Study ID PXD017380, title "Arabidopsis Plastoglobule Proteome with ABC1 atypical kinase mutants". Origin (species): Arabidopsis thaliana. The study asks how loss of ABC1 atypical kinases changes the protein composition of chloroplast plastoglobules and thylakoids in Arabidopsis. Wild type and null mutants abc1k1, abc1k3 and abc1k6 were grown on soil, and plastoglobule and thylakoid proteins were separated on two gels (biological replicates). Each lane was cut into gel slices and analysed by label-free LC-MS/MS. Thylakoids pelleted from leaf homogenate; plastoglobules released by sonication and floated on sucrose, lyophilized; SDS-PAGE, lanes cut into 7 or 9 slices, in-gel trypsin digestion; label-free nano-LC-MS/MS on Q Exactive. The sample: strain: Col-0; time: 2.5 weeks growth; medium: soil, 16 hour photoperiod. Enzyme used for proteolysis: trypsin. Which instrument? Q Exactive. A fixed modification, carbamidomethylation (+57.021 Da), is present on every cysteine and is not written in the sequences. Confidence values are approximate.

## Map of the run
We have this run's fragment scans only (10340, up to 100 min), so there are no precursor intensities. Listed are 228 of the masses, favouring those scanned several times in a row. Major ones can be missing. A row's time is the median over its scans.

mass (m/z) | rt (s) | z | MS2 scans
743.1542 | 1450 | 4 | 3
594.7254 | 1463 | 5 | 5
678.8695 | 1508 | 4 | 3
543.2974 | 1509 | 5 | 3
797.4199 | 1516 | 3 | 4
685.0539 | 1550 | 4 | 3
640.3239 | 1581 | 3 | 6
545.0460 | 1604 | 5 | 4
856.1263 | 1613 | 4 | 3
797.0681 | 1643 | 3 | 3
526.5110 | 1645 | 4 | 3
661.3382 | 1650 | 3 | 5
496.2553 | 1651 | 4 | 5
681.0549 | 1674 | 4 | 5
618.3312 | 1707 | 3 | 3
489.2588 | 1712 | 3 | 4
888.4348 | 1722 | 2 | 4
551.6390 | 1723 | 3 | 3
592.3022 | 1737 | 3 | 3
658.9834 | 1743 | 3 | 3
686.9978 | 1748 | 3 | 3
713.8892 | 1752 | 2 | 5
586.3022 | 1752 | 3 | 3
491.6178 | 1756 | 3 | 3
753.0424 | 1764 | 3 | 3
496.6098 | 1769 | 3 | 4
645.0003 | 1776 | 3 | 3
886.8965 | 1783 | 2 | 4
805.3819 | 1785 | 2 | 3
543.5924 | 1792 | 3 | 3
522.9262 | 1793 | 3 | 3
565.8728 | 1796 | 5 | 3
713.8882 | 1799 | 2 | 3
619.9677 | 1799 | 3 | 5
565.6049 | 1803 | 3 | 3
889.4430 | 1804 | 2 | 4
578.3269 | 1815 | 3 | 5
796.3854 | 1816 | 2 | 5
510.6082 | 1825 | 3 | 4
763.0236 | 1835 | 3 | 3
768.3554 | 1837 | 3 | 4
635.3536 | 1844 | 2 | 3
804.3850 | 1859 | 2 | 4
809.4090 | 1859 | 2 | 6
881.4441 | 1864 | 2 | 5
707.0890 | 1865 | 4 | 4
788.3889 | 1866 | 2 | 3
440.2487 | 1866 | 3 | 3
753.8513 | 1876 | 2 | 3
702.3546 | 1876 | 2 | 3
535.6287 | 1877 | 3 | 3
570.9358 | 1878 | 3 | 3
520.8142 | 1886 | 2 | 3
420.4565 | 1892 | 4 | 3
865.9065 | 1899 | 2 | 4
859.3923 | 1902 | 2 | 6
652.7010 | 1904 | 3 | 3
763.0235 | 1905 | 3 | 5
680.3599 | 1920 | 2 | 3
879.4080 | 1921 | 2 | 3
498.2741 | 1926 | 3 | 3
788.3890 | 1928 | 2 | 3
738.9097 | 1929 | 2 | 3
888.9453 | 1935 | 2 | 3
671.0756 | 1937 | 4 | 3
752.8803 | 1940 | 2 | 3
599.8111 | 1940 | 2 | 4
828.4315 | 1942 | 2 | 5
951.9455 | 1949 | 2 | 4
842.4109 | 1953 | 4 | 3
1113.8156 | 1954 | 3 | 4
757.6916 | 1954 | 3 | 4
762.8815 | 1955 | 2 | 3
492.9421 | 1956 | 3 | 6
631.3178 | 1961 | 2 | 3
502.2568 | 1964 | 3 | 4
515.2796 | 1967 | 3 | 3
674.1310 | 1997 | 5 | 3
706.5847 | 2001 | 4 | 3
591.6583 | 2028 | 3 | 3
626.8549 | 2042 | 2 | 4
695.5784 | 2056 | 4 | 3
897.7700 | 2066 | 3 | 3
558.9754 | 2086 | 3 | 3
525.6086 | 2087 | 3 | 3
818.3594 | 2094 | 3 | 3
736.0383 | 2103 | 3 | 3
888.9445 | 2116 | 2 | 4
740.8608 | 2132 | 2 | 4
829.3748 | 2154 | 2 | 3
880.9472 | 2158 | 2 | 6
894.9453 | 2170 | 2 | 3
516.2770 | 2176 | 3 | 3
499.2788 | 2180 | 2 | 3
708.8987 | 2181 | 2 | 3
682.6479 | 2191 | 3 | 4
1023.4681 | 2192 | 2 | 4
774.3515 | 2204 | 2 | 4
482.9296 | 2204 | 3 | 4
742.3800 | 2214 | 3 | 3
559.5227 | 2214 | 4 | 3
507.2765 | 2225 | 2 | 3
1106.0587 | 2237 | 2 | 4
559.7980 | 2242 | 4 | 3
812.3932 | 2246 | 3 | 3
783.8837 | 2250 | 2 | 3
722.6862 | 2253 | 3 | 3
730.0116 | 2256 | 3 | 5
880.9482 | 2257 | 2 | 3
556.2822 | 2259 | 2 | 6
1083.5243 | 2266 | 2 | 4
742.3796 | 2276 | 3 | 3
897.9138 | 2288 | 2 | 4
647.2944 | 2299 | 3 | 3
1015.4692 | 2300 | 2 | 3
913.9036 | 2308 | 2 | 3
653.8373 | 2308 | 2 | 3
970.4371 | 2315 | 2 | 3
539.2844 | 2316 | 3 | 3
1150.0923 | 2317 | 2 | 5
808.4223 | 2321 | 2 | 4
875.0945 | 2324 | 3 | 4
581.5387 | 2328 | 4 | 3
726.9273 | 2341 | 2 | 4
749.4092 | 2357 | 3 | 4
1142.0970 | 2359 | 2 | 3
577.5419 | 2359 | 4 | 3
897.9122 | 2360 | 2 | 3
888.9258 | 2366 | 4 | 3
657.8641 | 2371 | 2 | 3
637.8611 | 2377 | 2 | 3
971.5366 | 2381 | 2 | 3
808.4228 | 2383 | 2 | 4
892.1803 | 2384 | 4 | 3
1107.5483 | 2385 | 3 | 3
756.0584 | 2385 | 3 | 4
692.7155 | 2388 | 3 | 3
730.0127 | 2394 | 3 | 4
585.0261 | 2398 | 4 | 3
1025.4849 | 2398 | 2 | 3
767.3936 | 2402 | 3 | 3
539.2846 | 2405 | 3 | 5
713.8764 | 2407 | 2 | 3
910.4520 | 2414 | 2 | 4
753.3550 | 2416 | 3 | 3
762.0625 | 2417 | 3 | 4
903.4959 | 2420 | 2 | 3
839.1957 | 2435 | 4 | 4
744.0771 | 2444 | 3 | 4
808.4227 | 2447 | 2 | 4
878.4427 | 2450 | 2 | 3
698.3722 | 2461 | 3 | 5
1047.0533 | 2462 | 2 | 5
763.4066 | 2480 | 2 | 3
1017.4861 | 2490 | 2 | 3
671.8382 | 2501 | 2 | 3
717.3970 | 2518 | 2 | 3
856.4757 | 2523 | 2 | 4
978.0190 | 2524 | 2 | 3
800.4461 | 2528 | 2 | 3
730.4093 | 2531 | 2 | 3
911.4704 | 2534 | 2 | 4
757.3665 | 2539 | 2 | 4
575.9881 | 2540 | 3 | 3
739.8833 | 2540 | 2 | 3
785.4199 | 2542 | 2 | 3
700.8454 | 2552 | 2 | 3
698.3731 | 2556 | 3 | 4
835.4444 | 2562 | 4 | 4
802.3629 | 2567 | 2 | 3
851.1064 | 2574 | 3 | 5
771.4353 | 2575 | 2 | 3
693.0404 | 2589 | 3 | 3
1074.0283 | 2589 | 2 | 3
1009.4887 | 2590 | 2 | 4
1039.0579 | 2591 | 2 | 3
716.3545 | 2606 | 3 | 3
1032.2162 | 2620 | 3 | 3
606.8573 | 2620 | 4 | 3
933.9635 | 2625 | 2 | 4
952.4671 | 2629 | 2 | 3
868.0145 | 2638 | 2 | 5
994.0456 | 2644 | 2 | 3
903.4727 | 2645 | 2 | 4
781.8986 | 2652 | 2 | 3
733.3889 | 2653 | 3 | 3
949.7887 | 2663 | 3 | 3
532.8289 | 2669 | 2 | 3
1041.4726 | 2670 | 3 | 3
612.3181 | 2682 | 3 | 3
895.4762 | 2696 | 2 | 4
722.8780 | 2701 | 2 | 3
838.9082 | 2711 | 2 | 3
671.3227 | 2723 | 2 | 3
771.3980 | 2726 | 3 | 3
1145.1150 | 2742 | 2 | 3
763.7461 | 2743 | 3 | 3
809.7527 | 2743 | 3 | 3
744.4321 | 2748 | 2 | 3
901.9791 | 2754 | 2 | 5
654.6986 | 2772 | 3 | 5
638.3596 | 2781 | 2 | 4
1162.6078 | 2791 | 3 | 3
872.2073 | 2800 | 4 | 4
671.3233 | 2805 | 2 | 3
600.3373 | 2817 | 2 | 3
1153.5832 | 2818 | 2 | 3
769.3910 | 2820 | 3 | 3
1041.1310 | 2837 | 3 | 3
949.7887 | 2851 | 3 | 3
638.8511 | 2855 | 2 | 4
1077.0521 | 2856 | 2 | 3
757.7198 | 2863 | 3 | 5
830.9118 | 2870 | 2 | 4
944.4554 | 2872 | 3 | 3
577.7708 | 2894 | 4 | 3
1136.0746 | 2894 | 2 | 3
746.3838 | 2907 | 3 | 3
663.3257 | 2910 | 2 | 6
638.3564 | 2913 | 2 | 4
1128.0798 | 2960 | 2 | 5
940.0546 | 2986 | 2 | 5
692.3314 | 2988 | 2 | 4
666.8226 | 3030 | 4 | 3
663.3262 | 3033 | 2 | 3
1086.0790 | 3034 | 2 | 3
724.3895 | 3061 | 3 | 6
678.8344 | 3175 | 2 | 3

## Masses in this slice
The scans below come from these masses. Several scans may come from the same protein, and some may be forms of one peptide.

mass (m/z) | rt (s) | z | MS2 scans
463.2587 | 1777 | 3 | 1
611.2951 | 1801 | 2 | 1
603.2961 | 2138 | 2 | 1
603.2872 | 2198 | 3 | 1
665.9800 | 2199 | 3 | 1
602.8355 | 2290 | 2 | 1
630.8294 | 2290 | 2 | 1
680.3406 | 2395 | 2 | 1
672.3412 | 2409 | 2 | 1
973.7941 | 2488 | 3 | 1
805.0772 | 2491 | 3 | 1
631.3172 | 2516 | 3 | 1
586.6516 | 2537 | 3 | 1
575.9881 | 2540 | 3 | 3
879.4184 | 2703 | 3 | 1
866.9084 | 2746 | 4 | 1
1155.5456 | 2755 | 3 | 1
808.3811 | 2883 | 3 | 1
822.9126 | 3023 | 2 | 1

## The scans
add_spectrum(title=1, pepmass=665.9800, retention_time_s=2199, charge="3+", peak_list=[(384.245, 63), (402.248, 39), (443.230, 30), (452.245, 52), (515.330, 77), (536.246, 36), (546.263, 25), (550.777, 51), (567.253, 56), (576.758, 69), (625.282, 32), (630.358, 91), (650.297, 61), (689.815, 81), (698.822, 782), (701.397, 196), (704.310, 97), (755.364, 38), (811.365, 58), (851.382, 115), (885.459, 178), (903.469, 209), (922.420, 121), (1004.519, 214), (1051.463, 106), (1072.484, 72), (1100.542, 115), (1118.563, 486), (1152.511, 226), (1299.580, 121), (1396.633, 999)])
Labelled peaks:
- 567.25: y4
- 704.31: y5 +H
- 851.38: y6 +F
- 922.42: y7 +A
- 1051.46: y8 +E
- 1152.51: y9 +T
- 576.76: y9^2
- 1299.58: y10 +F
- 650.30: y10^2
- 1396.63: y11 +P
- 698.82: y11^2
- 755.36: y12^2 +I
- 689.82: y11-H2O^2
Best hit: STSGGPIPFTEAFHDYNR
Posterior probability: 99%
Competing matches: -

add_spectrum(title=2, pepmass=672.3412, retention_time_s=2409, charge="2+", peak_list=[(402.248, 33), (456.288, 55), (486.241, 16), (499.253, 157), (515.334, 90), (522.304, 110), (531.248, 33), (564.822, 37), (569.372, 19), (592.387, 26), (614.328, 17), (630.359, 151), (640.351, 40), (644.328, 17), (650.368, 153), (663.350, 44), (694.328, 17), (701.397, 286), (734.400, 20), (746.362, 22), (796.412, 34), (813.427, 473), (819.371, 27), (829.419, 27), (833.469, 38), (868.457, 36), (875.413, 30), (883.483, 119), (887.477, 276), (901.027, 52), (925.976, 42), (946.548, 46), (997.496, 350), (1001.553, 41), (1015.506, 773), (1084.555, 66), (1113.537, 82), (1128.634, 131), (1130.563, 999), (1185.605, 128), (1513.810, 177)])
Labelled peaks:
- 522.30: y4
- 650.37: y5 +Q
- 813.43: y6 +Y
- 1015.51: y7 +W[+15.9949]
- 1185.61: y9 +GL
- 531.25: b5
- 694.33: b6 +Y
- 796.41: y6-NH3
- 997.50: y7-H2O
- 499.25: y7-H2O^2
Best hit: ASGLW[+15.9949]YQSFLR
Posterior probability: 90%
Competing matches: -

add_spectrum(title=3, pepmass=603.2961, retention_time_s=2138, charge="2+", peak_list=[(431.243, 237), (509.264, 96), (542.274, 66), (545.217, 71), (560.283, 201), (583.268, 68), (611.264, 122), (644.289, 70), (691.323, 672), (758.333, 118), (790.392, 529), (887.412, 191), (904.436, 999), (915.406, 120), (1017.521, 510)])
Labelled peaks:
- 431.24: y3 +HFK
- 560.28: y4 +E
- 691.32: y5 +M
- 790.39: y6 +V
- 904.44: y7 +N
- 1017.52: y8 +L
- 509.26: y8^2
- 542.27: y4-H2O
- 887.41: y7-NH3
- 545.22: MEHF internal
Best hit: GMLNVMEHFK
Posterior probability: 99%
Competing matches: -

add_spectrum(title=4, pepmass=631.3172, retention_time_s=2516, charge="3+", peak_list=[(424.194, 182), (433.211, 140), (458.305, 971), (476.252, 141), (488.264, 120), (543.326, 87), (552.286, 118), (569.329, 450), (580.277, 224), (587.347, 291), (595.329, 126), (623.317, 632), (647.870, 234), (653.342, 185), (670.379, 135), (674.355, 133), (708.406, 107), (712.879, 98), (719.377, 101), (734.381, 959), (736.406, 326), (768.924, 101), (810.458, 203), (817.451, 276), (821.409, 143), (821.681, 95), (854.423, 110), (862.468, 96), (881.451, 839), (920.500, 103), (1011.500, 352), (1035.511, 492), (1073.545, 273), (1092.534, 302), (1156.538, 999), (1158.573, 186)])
Labelled peaks:
- 458.31: y4
- 587.35: y5 +E
- 734.38: y6 +M[+15.9949]
- 881.45: y7 +F
- 1156.54: y9 +GW[+31.9898]
- 476.25: b4
- 623.32: b5 +F
- 736.41: b6 +L
- 1011.50: b8 +GW[+31.9898]
- 1158.57: b9 +F
- 569.33: y5-H2O
- 670.38: y6-CH4SO
- 817.45: y7-CH4SO
- 719.38: b6-NH3
- 595.33: a5
- 552.29: KEFF internal
Best hit: AKEFFLGW[+31.9898]FM[+15.9949]EPLTK
Posterior probability: 90%
Competing matches: -

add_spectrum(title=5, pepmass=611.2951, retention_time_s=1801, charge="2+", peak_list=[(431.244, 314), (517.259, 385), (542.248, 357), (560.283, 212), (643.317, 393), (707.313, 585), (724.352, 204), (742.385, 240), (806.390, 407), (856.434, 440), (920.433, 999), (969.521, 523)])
Against scan 3, the neutral mass is about 16.00 Da heavier. Shared peaks include scan 3's y3 and y4. Shifted by that mass, divided by the ion's charge: that scan's y5 to 707.31, y6 to 806.39, y7 to 920.43, y8^2 to 517.26.
Labelled peaks:
- 431.24: y3 +HFK
- 560.28: y4 +E
- 707.31: y5 +M[+15.9949]
- 806.39: y6 +V
- 920.43: y7 +N
- 517.26: y8^2 +L
- 643.32: y5-CH4SO
- 742.39: y6-CH4SO
- 856.43: y7-CH4SO
- 969.52: y8-CH4SO
Best hit: GMLNVM[+15.9949]EHFK
Posterior probability: 99%
Competing matches: -

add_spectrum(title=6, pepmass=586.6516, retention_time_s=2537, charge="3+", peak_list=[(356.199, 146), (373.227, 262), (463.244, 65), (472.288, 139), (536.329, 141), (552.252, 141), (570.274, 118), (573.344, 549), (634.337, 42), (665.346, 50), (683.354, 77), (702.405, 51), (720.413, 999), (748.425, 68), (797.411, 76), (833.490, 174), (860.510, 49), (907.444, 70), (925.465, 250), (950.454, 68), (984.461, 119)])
Labelled peaks:
- 373.23: y3 +PTR
- 472.29: y4 +V
- 573.34: y5 +T
- 720.41: y6 +F
- 833.49: y7 +L
- 570.27: b4
- 683.35: b5 +I
- 797.41: b6 +N
- 925.47: b7 +Q
- 356.20: y3-NH3
- 702.41: y6-H2O
- 665.35: b5-H2O
- 907.44: b7-H2O
Best hit: HW[+31.9898]ITINQLFTVPTR
Posterior probability: 35%
Competing matches: -

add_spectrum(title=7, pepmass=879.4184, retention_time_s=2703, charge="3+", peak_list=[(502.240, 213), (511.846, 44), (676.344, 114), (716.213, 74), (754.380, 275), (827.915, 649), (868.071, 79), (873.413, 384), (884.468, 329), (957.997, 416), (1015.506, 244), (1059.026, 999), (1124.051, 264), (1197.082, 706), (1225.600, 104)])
Labelled peaks:
- 676.34: y13^2
- 754.38: y15^2 +GV
- 827.92: y16^2 +F
- 884.47: y17^2 +I
- 958.00: y18^2 +F
- 1015.51: y19^2 +D
- 1059.03: y20^2 +S
- 1197.08: y22^2 +FE
- 873.41: prec-H2O^3
Best hit: QDFESDFIFGVASSAYQIEGGRGR
Posterior probability: 90%
Competing matches: -

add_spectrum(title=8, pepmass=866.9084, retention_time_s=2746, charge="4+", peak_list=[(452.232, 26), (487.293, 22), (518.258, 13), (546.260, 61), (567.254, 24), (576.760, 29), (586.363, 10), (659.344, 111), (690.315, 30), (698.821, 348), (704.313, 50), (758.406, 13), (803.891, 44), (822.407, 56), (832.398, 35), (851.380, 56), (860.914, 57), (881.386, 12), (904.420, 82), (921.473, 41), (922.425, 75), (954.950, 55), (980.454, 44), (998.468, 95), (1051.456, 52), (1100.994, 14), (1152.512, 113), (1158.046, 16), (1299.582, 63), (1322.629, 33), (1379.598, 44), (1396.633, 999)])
Against scan 1, the neutral mass is about 1468.69 Da heavier. The peaks in common include that scan's y6, y7, y8, y9, y9^2, y10, y11 and y11^2.
Labelled peaks:
- 452.23: y3 +YNR
- 567.25: y4 +D
- 704.31: y5 +H
- 851.38: y6 +F
- 922.43: y7 +A
- 1051.46: y8 +E
- 1152.51: y9 +T
- 576.76: y9^2
- 1299.58: y10 +F
- 1396.63: y11 +P
- 698.82: y11^2
- 803.89: y13^2 +PI
- 832.40: y14^2 +G
- 860.91: y15^2 +G
- 904.42: y16^2 +S
- 954.95: y17^2 +T
- 998.47: y18^2 +S
- 546.26: b5
- 659.34: b6 +I
- 822.41: b7 +Y
- 921.47: b8 +V
- 1322.63: b12
- 1379.60: y11-NH3
- 690.32: y11-NH3^2
- 487.29: PLIY internal
- 586.36: PLIYV internal
Best hit: YGDPLIYVTENGFSTSGGPIPFTEAFHDYNR
Posterior probability: 99%
Competing matches: -

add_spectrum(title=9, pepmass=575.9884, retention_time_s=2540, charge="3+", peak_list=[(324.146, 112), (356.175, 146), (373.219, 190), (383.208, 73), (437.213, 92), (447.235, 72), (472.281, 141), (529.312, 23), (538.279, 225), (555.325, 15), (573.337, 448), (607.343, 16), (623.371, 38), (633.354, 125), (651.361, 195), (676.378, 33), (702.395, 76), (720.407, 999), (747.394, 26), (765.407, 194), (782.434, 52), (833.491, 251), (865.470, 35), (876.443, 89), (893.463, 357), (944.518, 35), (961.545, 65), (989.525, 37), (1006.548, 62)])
Labelled peaks:
- 373.22: y3 +PTR
- 573.34: y5 +TV
- 720.41: y6 +F
- 833.49: y7 +L
- 961.55: y8 +Q
- 324.15: b2 +HW
- 538.28: b4 +IT
- 651.36: b5 +I
- 765.41: b6 +N
- 383.21: b6^2
- 893.46: b7 +Q
- 447.24: b7^2
- 1006.55: b8 +L
- 555.33: y5-H2O
- 702.40: y6-H2O
- 944.52: y8-NH3
- 633.35: b5-H2O
- 747.39: b6-H2O
- 876.44: b7-NH3
- 989.53: b8-NH3
- 623.37: a5
- 865.47: a7
Best hit: HWITINQLFTVPTR
Posterior probability: 99%
Competing matches: -

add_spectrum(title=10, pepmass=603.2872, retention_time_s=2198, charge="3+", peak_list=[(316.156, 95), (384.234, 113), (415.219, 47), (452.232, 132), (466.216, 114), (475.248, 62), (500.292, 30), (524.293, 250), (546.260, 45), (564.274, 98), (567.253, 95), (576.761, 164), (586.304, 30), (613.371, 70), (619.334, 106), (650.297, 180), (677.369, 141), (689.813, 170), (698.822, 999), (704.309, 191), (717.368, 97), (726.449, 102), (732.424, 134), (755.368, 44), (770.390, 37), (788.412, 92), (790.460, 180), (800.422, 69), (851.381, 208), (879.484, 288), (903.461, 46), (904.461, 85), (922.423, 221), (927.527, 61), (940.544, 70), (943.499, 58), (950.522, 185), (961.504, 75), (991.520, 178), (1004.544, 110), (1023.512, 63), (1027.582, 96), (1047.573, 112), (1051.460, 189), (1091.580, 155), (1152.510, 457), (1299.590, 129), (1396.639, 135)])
Against scan 1, the neutral mass is about 188.08 Da lighter. Shared peaks include scan 1's y8, y9, y9^2, y10, y10^2, y11, y11^2 and y12^2.
Labelled peaks:
- 452.23: y3 +YNR
- 567.25: y4 +D
- 704.31: y5 +H
- 851.38: y6 +F
- 922.42: y7 +A
- 1051.46: y8 +E
- 1152.51: y9 +T
- 576.76: y9^2
- 1299.59: y10 +F
- 650.30: y10^2
- 1396.64: y11 +P
- 698.82: y11^2
- 755.37: y12^2 +I
- 689.81: y11-H2O^2
- 546.26: PFTEA internal
Best hit: SGGPIPFTEAFHDYNR
Posterior probability: 99%
Competing matches: -

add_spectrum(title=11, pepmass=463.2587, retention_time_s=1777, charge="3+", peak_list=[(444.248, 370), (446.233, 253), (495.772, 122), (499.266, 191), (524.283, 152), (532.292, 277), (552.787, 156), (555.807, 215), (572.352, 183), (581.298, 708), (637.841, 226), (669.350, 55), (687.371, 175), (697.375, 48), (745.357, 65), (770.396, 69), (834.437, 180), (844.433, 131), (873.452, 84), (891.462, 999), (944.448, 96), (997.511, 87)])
Labelled peaks:
- 444.25: y4
- 687.37: y6 +DK
- 834.44: y7 +F
- 891.46: y8 +G
- 446.23: y8^2
- 495.77: y9^2 +V
- 524.28: y10^2 +G
- 552.79: y11^2 +G
- 581.30: y12^2 +G
- 637.84: y13^2 +L
- 669.35: y6-H2O
- 873.45: y8-H2O
Best hit: LLGGGVGFDKPEAK
Posterior probability: 99%
Competing matches: -

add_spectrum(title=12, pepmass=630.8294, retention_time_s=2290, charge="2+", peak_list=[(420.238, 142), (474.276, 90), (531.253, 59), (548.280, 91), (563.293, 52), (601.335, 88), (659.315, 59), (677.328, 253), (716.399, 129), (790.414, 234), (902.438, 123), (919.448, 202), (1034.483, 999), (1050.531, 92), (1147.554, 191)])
Labelled peaks:
- 548.28: y4
- 677.33: y5 +E
- 790.41: y6 +I
- 919.45: y7 +E
- 1034.48: y8 +D
- 1147.55: y9 +L
- 531.25: y4-NH3
- 659.32: y5-H2O
- 902.44: y7-NH3
Best hit: LLDEIEQSWK
Posterior probability: 99%
Competing matches: -

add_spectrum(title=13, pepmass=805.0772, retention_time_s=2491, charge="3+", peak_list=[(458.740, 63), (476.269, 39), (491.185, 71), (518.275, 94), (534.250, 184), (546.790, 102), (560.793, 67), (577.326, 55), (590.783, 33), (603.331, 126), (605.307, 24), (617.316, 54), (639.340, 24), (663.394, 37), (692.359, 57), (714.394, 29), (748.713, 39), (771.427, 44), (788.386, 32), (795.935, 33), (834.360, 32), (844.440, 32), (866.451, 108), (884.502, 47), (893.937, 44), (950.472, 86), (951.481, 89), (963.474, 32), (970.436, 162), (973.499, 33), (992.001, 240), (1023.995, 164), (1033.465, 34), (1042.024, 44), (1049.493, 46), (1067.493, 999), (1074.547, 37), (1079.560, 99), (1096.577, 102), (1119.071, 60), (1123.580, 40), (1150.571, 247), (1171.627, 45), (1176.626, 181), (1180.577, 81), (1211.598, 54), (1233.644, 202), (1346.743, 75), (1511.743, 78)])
Labelled peaks:
- 476.27: y4
- 577.33: y5 +T
- 692.36: y6 +D
- 970.44: y8 +YD
- 1067.49: y9 +P
- 534.25: y9^2
- 1180.58: y10 +L
- 590.78: y10^2
- 893.94: y14^2
- 950.47: y15^2 +I
- 1024.00: y16^2 +M[+15.9949]
- 1150.57: y19^2 +GPV
- 884.50: b8
- 1233.64: b10 +W[+15.9949]F
- 617.32: b10^2
- 1346.74: b11 +L
- 1049.49: y9-H2O
- 992.00: y16-CH4SO^2
- 518.28: M[+15.9949]ITR internal
- 714.39: PVM[+15.9949]ITR internal
Best hit: IGPVM[+15.9949]ITRW[+15.9949]FLPYDDTLESK
Posterior probability: 70%
Competing matches: -

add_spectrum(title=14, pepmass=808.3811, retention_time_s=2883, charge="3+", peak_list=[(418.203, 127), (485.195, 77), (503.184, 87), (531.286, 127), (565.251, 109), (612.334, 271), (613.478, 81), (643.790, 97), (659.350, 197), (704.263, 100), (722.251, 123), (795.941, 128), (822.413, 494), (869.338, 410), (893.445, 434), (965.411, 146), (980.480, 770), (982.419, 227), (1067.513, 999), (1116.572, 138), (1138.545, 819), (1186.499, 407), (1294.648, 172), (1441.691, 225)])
Labelled peaks:
- 418.20: y4
- 531.29: y5 +I
- 659.35: y6 +Q
- 822.41: y7 +Y
- 893.45: y8 +A
- 980.48: y9 +S
- 1067.51: y10 +S
- 1138.55: y11 +A
- 1294.65: y13 +GV
- 1441.69: y14 +F
- 722.25: b6
- 869.34: b7 +F
- 982.42: b8 +I
- 1186.50: b10 +FG
- 503.18: b4-NH3
- 704.26: b6-H2O
Best hit: QDFESDFIFGVASSAYQIEGGR
Posterior probability: 99%
Competing matches: -

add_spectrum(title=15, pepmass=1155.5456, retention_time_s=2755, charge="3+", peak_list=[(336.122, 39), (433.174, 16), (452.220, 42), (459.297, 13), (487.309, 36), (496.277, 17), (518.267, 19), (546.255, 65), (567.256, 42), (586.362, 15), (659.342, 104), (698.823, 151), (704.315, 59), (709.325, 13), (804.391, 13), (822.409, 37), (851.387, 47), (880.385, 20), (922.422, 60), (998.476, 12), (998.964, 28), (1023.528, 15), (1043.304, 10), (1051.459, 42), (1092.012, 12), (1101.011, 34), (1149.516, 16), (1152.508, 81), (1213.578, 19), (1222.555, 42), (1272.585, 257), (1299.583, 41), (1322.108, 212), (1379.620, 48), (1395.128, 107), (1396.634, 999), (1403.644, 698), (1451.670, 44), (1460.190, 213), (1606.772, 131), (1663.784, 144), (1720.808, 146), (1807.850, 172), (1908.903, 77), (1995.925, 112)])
Same neutral mass as scan 8, at another charge and at about the same time. The peaks in common include scan 8's y6, y7, y8, y9, y10, y11, y11^2 and y18^2.
Labelled peaks:
- 452.22: y3 +YNR
- 567.26: y4 +D
- 704.32: y5 +H
- 851.39: y6 +F
- 922.42: y7 +A
- 1051.46: y8 +E
- 1152.51: y9 +T
- 1299.58: y10 +F
- 1396.63: y11 +P
- 698.82: y11^2
- 1606.77: y13 +PI
- 1663.78: y14 +G
- 1720.81: y15 +G
- 1807.85: y16 +S
- 1908.90: y17 +T
- 1995.93: y18 +S
- 998.48: y18^2
- 1272.59: y23^2
- 1322.11: y24^2 +V
- 1403.64: y25^2 +Y
- 1460.19: y26^2 +I
- 336.12: b3 +YGD
- 433.17: b4 +P
- 546.26: b5 +L
- 659.34: b6 +I
- 822.41: b7 +Y
- 1379.62: y11-NH3
- 1092.01: y20-NH3^2
- 1395.13: y25-NH3^2
- 804.39: b7-H2O
- 1451.67: b13-H2O
- 518.27: a5
- 586.36: PLIYV internal
Best hit: YGDPLIYVTENGFSTSGGPIPFTEAFHDYNR
Posterior probability: 99%
Competing matches: -

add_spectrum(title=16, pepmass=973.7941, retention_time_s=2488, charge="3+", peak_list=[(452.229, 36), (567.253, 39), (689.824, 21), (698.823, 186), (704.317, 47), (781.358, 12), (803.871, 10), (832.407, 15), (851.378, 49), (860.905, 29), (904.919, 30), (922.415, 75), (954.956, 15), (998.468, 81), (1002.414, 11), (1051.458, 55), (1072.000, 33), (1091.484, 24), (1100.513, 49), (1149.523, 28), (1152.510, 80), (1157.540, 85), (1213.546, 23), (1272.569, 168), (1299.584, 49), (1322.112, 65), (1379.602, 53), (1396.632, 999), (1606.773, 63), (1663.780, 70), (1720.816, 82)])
Compared with scan 8, the neutral mass is about 545.24 Da lighter. The peaks in common include scan 8's y9, y10, y11, y11^2, y14^2, y15^2, y17^2 and y18^2.
Labelled peaks:
- 452.23: y3 +YNR
- 567.25: y4 +D
- 704.32: y5 +H
- 851.38: y6 +F
- 922.42: y7 +A
- 1051.46: y8 +E
- 1152.51: y9 +T
- 1299.58: y10 +F
- 1396.63: y11 +P
- 698.82: y11^2
- 1606.77: y13 +PI
- 803.87: y13^2
- 1663.78: y14 +G
- 832.41: y14^2
- 1720.82: y15 +G
- 860.91: y15^2
- 954.96: y17^2 +TS
- 998.47: y18^2 +S
- 1072.00: y19^2 +F
- 1100.51: y20^2 +G
- 1157.54: y21^2 +N
- 1272.57: y23^2 +TE
- 1322.11: y24^2 +V
- 1379.60: y11-NH3
- 689.82: y11-H2O^2
- 1091.48: y20-H2O^2
- 1213.55: y22-NH3^2
Best hit: IYVTENGFSTSGGPIPFTEAFHDYNR
Posterior probability: 99%
Competing matches: -

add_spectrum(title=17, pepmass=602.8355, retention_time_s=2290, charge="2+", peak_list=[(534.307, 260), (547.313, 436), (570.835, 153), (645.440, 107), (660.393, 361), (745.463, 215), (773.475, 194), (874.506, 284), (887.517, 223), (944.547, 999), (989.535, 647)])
Labelled peaks:
- 547.31: y5
- 660.39: y6 +L
- 773.48: y7 +L
- 887.52: y8 +N
- 944.55: y9 +G
- 570.84: prec-CH4SO^2
Best hit: M[+15.9949]LGNLLGTLEK
Posterior probability: 99%
Competing matches: -

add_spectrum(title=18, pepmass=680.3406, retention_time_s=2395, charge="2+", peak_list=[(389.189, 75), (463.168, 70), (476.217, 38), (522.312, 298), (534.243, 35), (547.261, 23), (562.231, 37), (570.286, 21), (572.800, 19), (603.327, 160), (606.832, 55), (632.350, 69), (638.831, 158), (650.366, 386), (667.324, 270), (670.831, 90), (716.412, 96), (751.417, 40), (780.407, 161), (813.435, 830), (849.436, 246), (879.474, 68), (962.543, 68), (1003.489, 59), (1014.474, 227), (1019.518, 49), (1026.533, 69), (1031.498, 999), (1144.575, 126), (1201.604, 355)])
Compared with scan 2, the neutral mass is about 16.00 Da heavier. Recurring here: that scan's y4, y5 and y6. Shifted by that mass: that scan's y7 to 1031.50, y9 to 1201.60.
Labelled peaks:
- 522.31: y4
- 650.37: y5 +Q
- 813.44: y6 +Y
- 1031.50: y7 +W[+31.9898]
- 1144.58: y8 +L
- 572.80: y8^2
- 1201.60: y9 +G
- 547.26: b5
- 632.35: y5-H2O
- 1014.47: y7-NH3
- 389.19: GLW[+31.9898] internal
- 476.22: SGLW[+31.9898] internal
Best hit: ASGLW[+31.9898]YQSFLR
Posterior probability: 90%
Competing matches: -

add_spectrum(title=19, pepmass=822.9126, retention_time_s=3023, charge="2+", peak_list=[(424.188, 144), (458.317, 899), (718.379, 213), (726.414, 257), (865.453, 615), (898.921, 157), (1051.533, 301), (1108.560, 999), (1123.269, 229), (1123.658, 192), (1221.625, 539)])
Labelled peaks:
- 718.38: y6
- 865.45: y7 +F
- 1051.53: y8 +W
- 1108.56: y9 +G
- 1221.63: y10 +L
- 424.19: b3 +EFF
Best hit: EFFLGWFMEPLTK
Posterior probability: 90%
Competing matches: -

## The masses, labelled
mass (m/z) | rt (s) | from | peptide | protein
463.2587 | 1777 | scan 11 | LLGGGVGFDKPEAK | RBD1
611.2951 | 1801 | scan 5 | GMLNVM[+15.9949]EHFK | TGG2
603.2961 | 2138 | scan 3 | GMLNVMEHFK | TGG2
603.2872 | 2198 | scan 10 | SGGPIPFTEAFHDYNR | TGG2
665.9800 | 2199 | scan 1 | STSGGPIPFTEAFHDYNR | TGG2
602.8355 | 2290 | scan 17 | M[+15.9949]LGNLLGTLEK | Pinin/SDK/MemA protein domain-containing protein (A0A654E9Y9)
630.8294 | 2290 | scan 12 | LLDEIEQSWK | RBD1
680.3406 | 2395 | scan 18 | ASGLW[+31.9898]YQSFLR | TGG2
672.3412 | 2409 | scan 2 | ASGLW[+15.9949]YQSFLR | TGG2
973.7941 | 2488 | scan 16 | IYVTENGFSTSGGPIPFTEAFHDYNR | TGG2
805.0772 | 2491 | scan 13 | IGPVM[+15.9949]ITRW[+15.9949]FLPYDDTLESK (uncertain) | TGG2, if the peptide is right
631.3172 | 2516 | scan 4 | AKEFFLGW[+31.9898]FM[+15.9949]EPLTK | TGG2
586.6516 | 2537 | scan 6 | HW[+31.9898]ITINQLFTVPTR (only a guess) | TGG2, if the peptide is right
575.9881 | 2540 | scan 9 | HWITINQLFTVPTR | TGG2
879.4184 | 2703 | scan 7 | QDFESDFIFGVASSAYQIEGGRGR | TGG2
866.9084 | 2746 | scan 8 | YGDPLIYVTENGFSTSGGPIPFTEAFHDYNR | TGG2
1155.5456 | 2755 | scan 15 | YGDPLIYVTENGFSTSGGPIPFTEAFHDYNR | TGG2
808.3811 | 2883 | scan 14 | QDFESDFIFGVASSAYQIEGGR | TGG2
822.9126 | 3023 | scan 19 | EFFLGWFMEPLTK | TGG2 (or a close relative)

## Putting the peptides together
- Scans 1, 2, 3, 4, 5, 7, 8, 9, 10, 14, 15, 16, 18 and 19: 11 peptides of Myrosinase 2 (TGG2, Q9C5C2). These scans cover residues 53-76, 211-224, 307-321, 409-418, 421-451 and 513-523 of its 547 residues. 1 of the peptides could also come from a close relative. Scans 6 and 13 may belong here too.
- Scans 11 and 12: 2 peptides of RNA-binding (RRM/RBD/RNP motifs) family protein (RBD1, Q84JK1). These scans cover residues 142-151 and 460-473 of its 538 residues.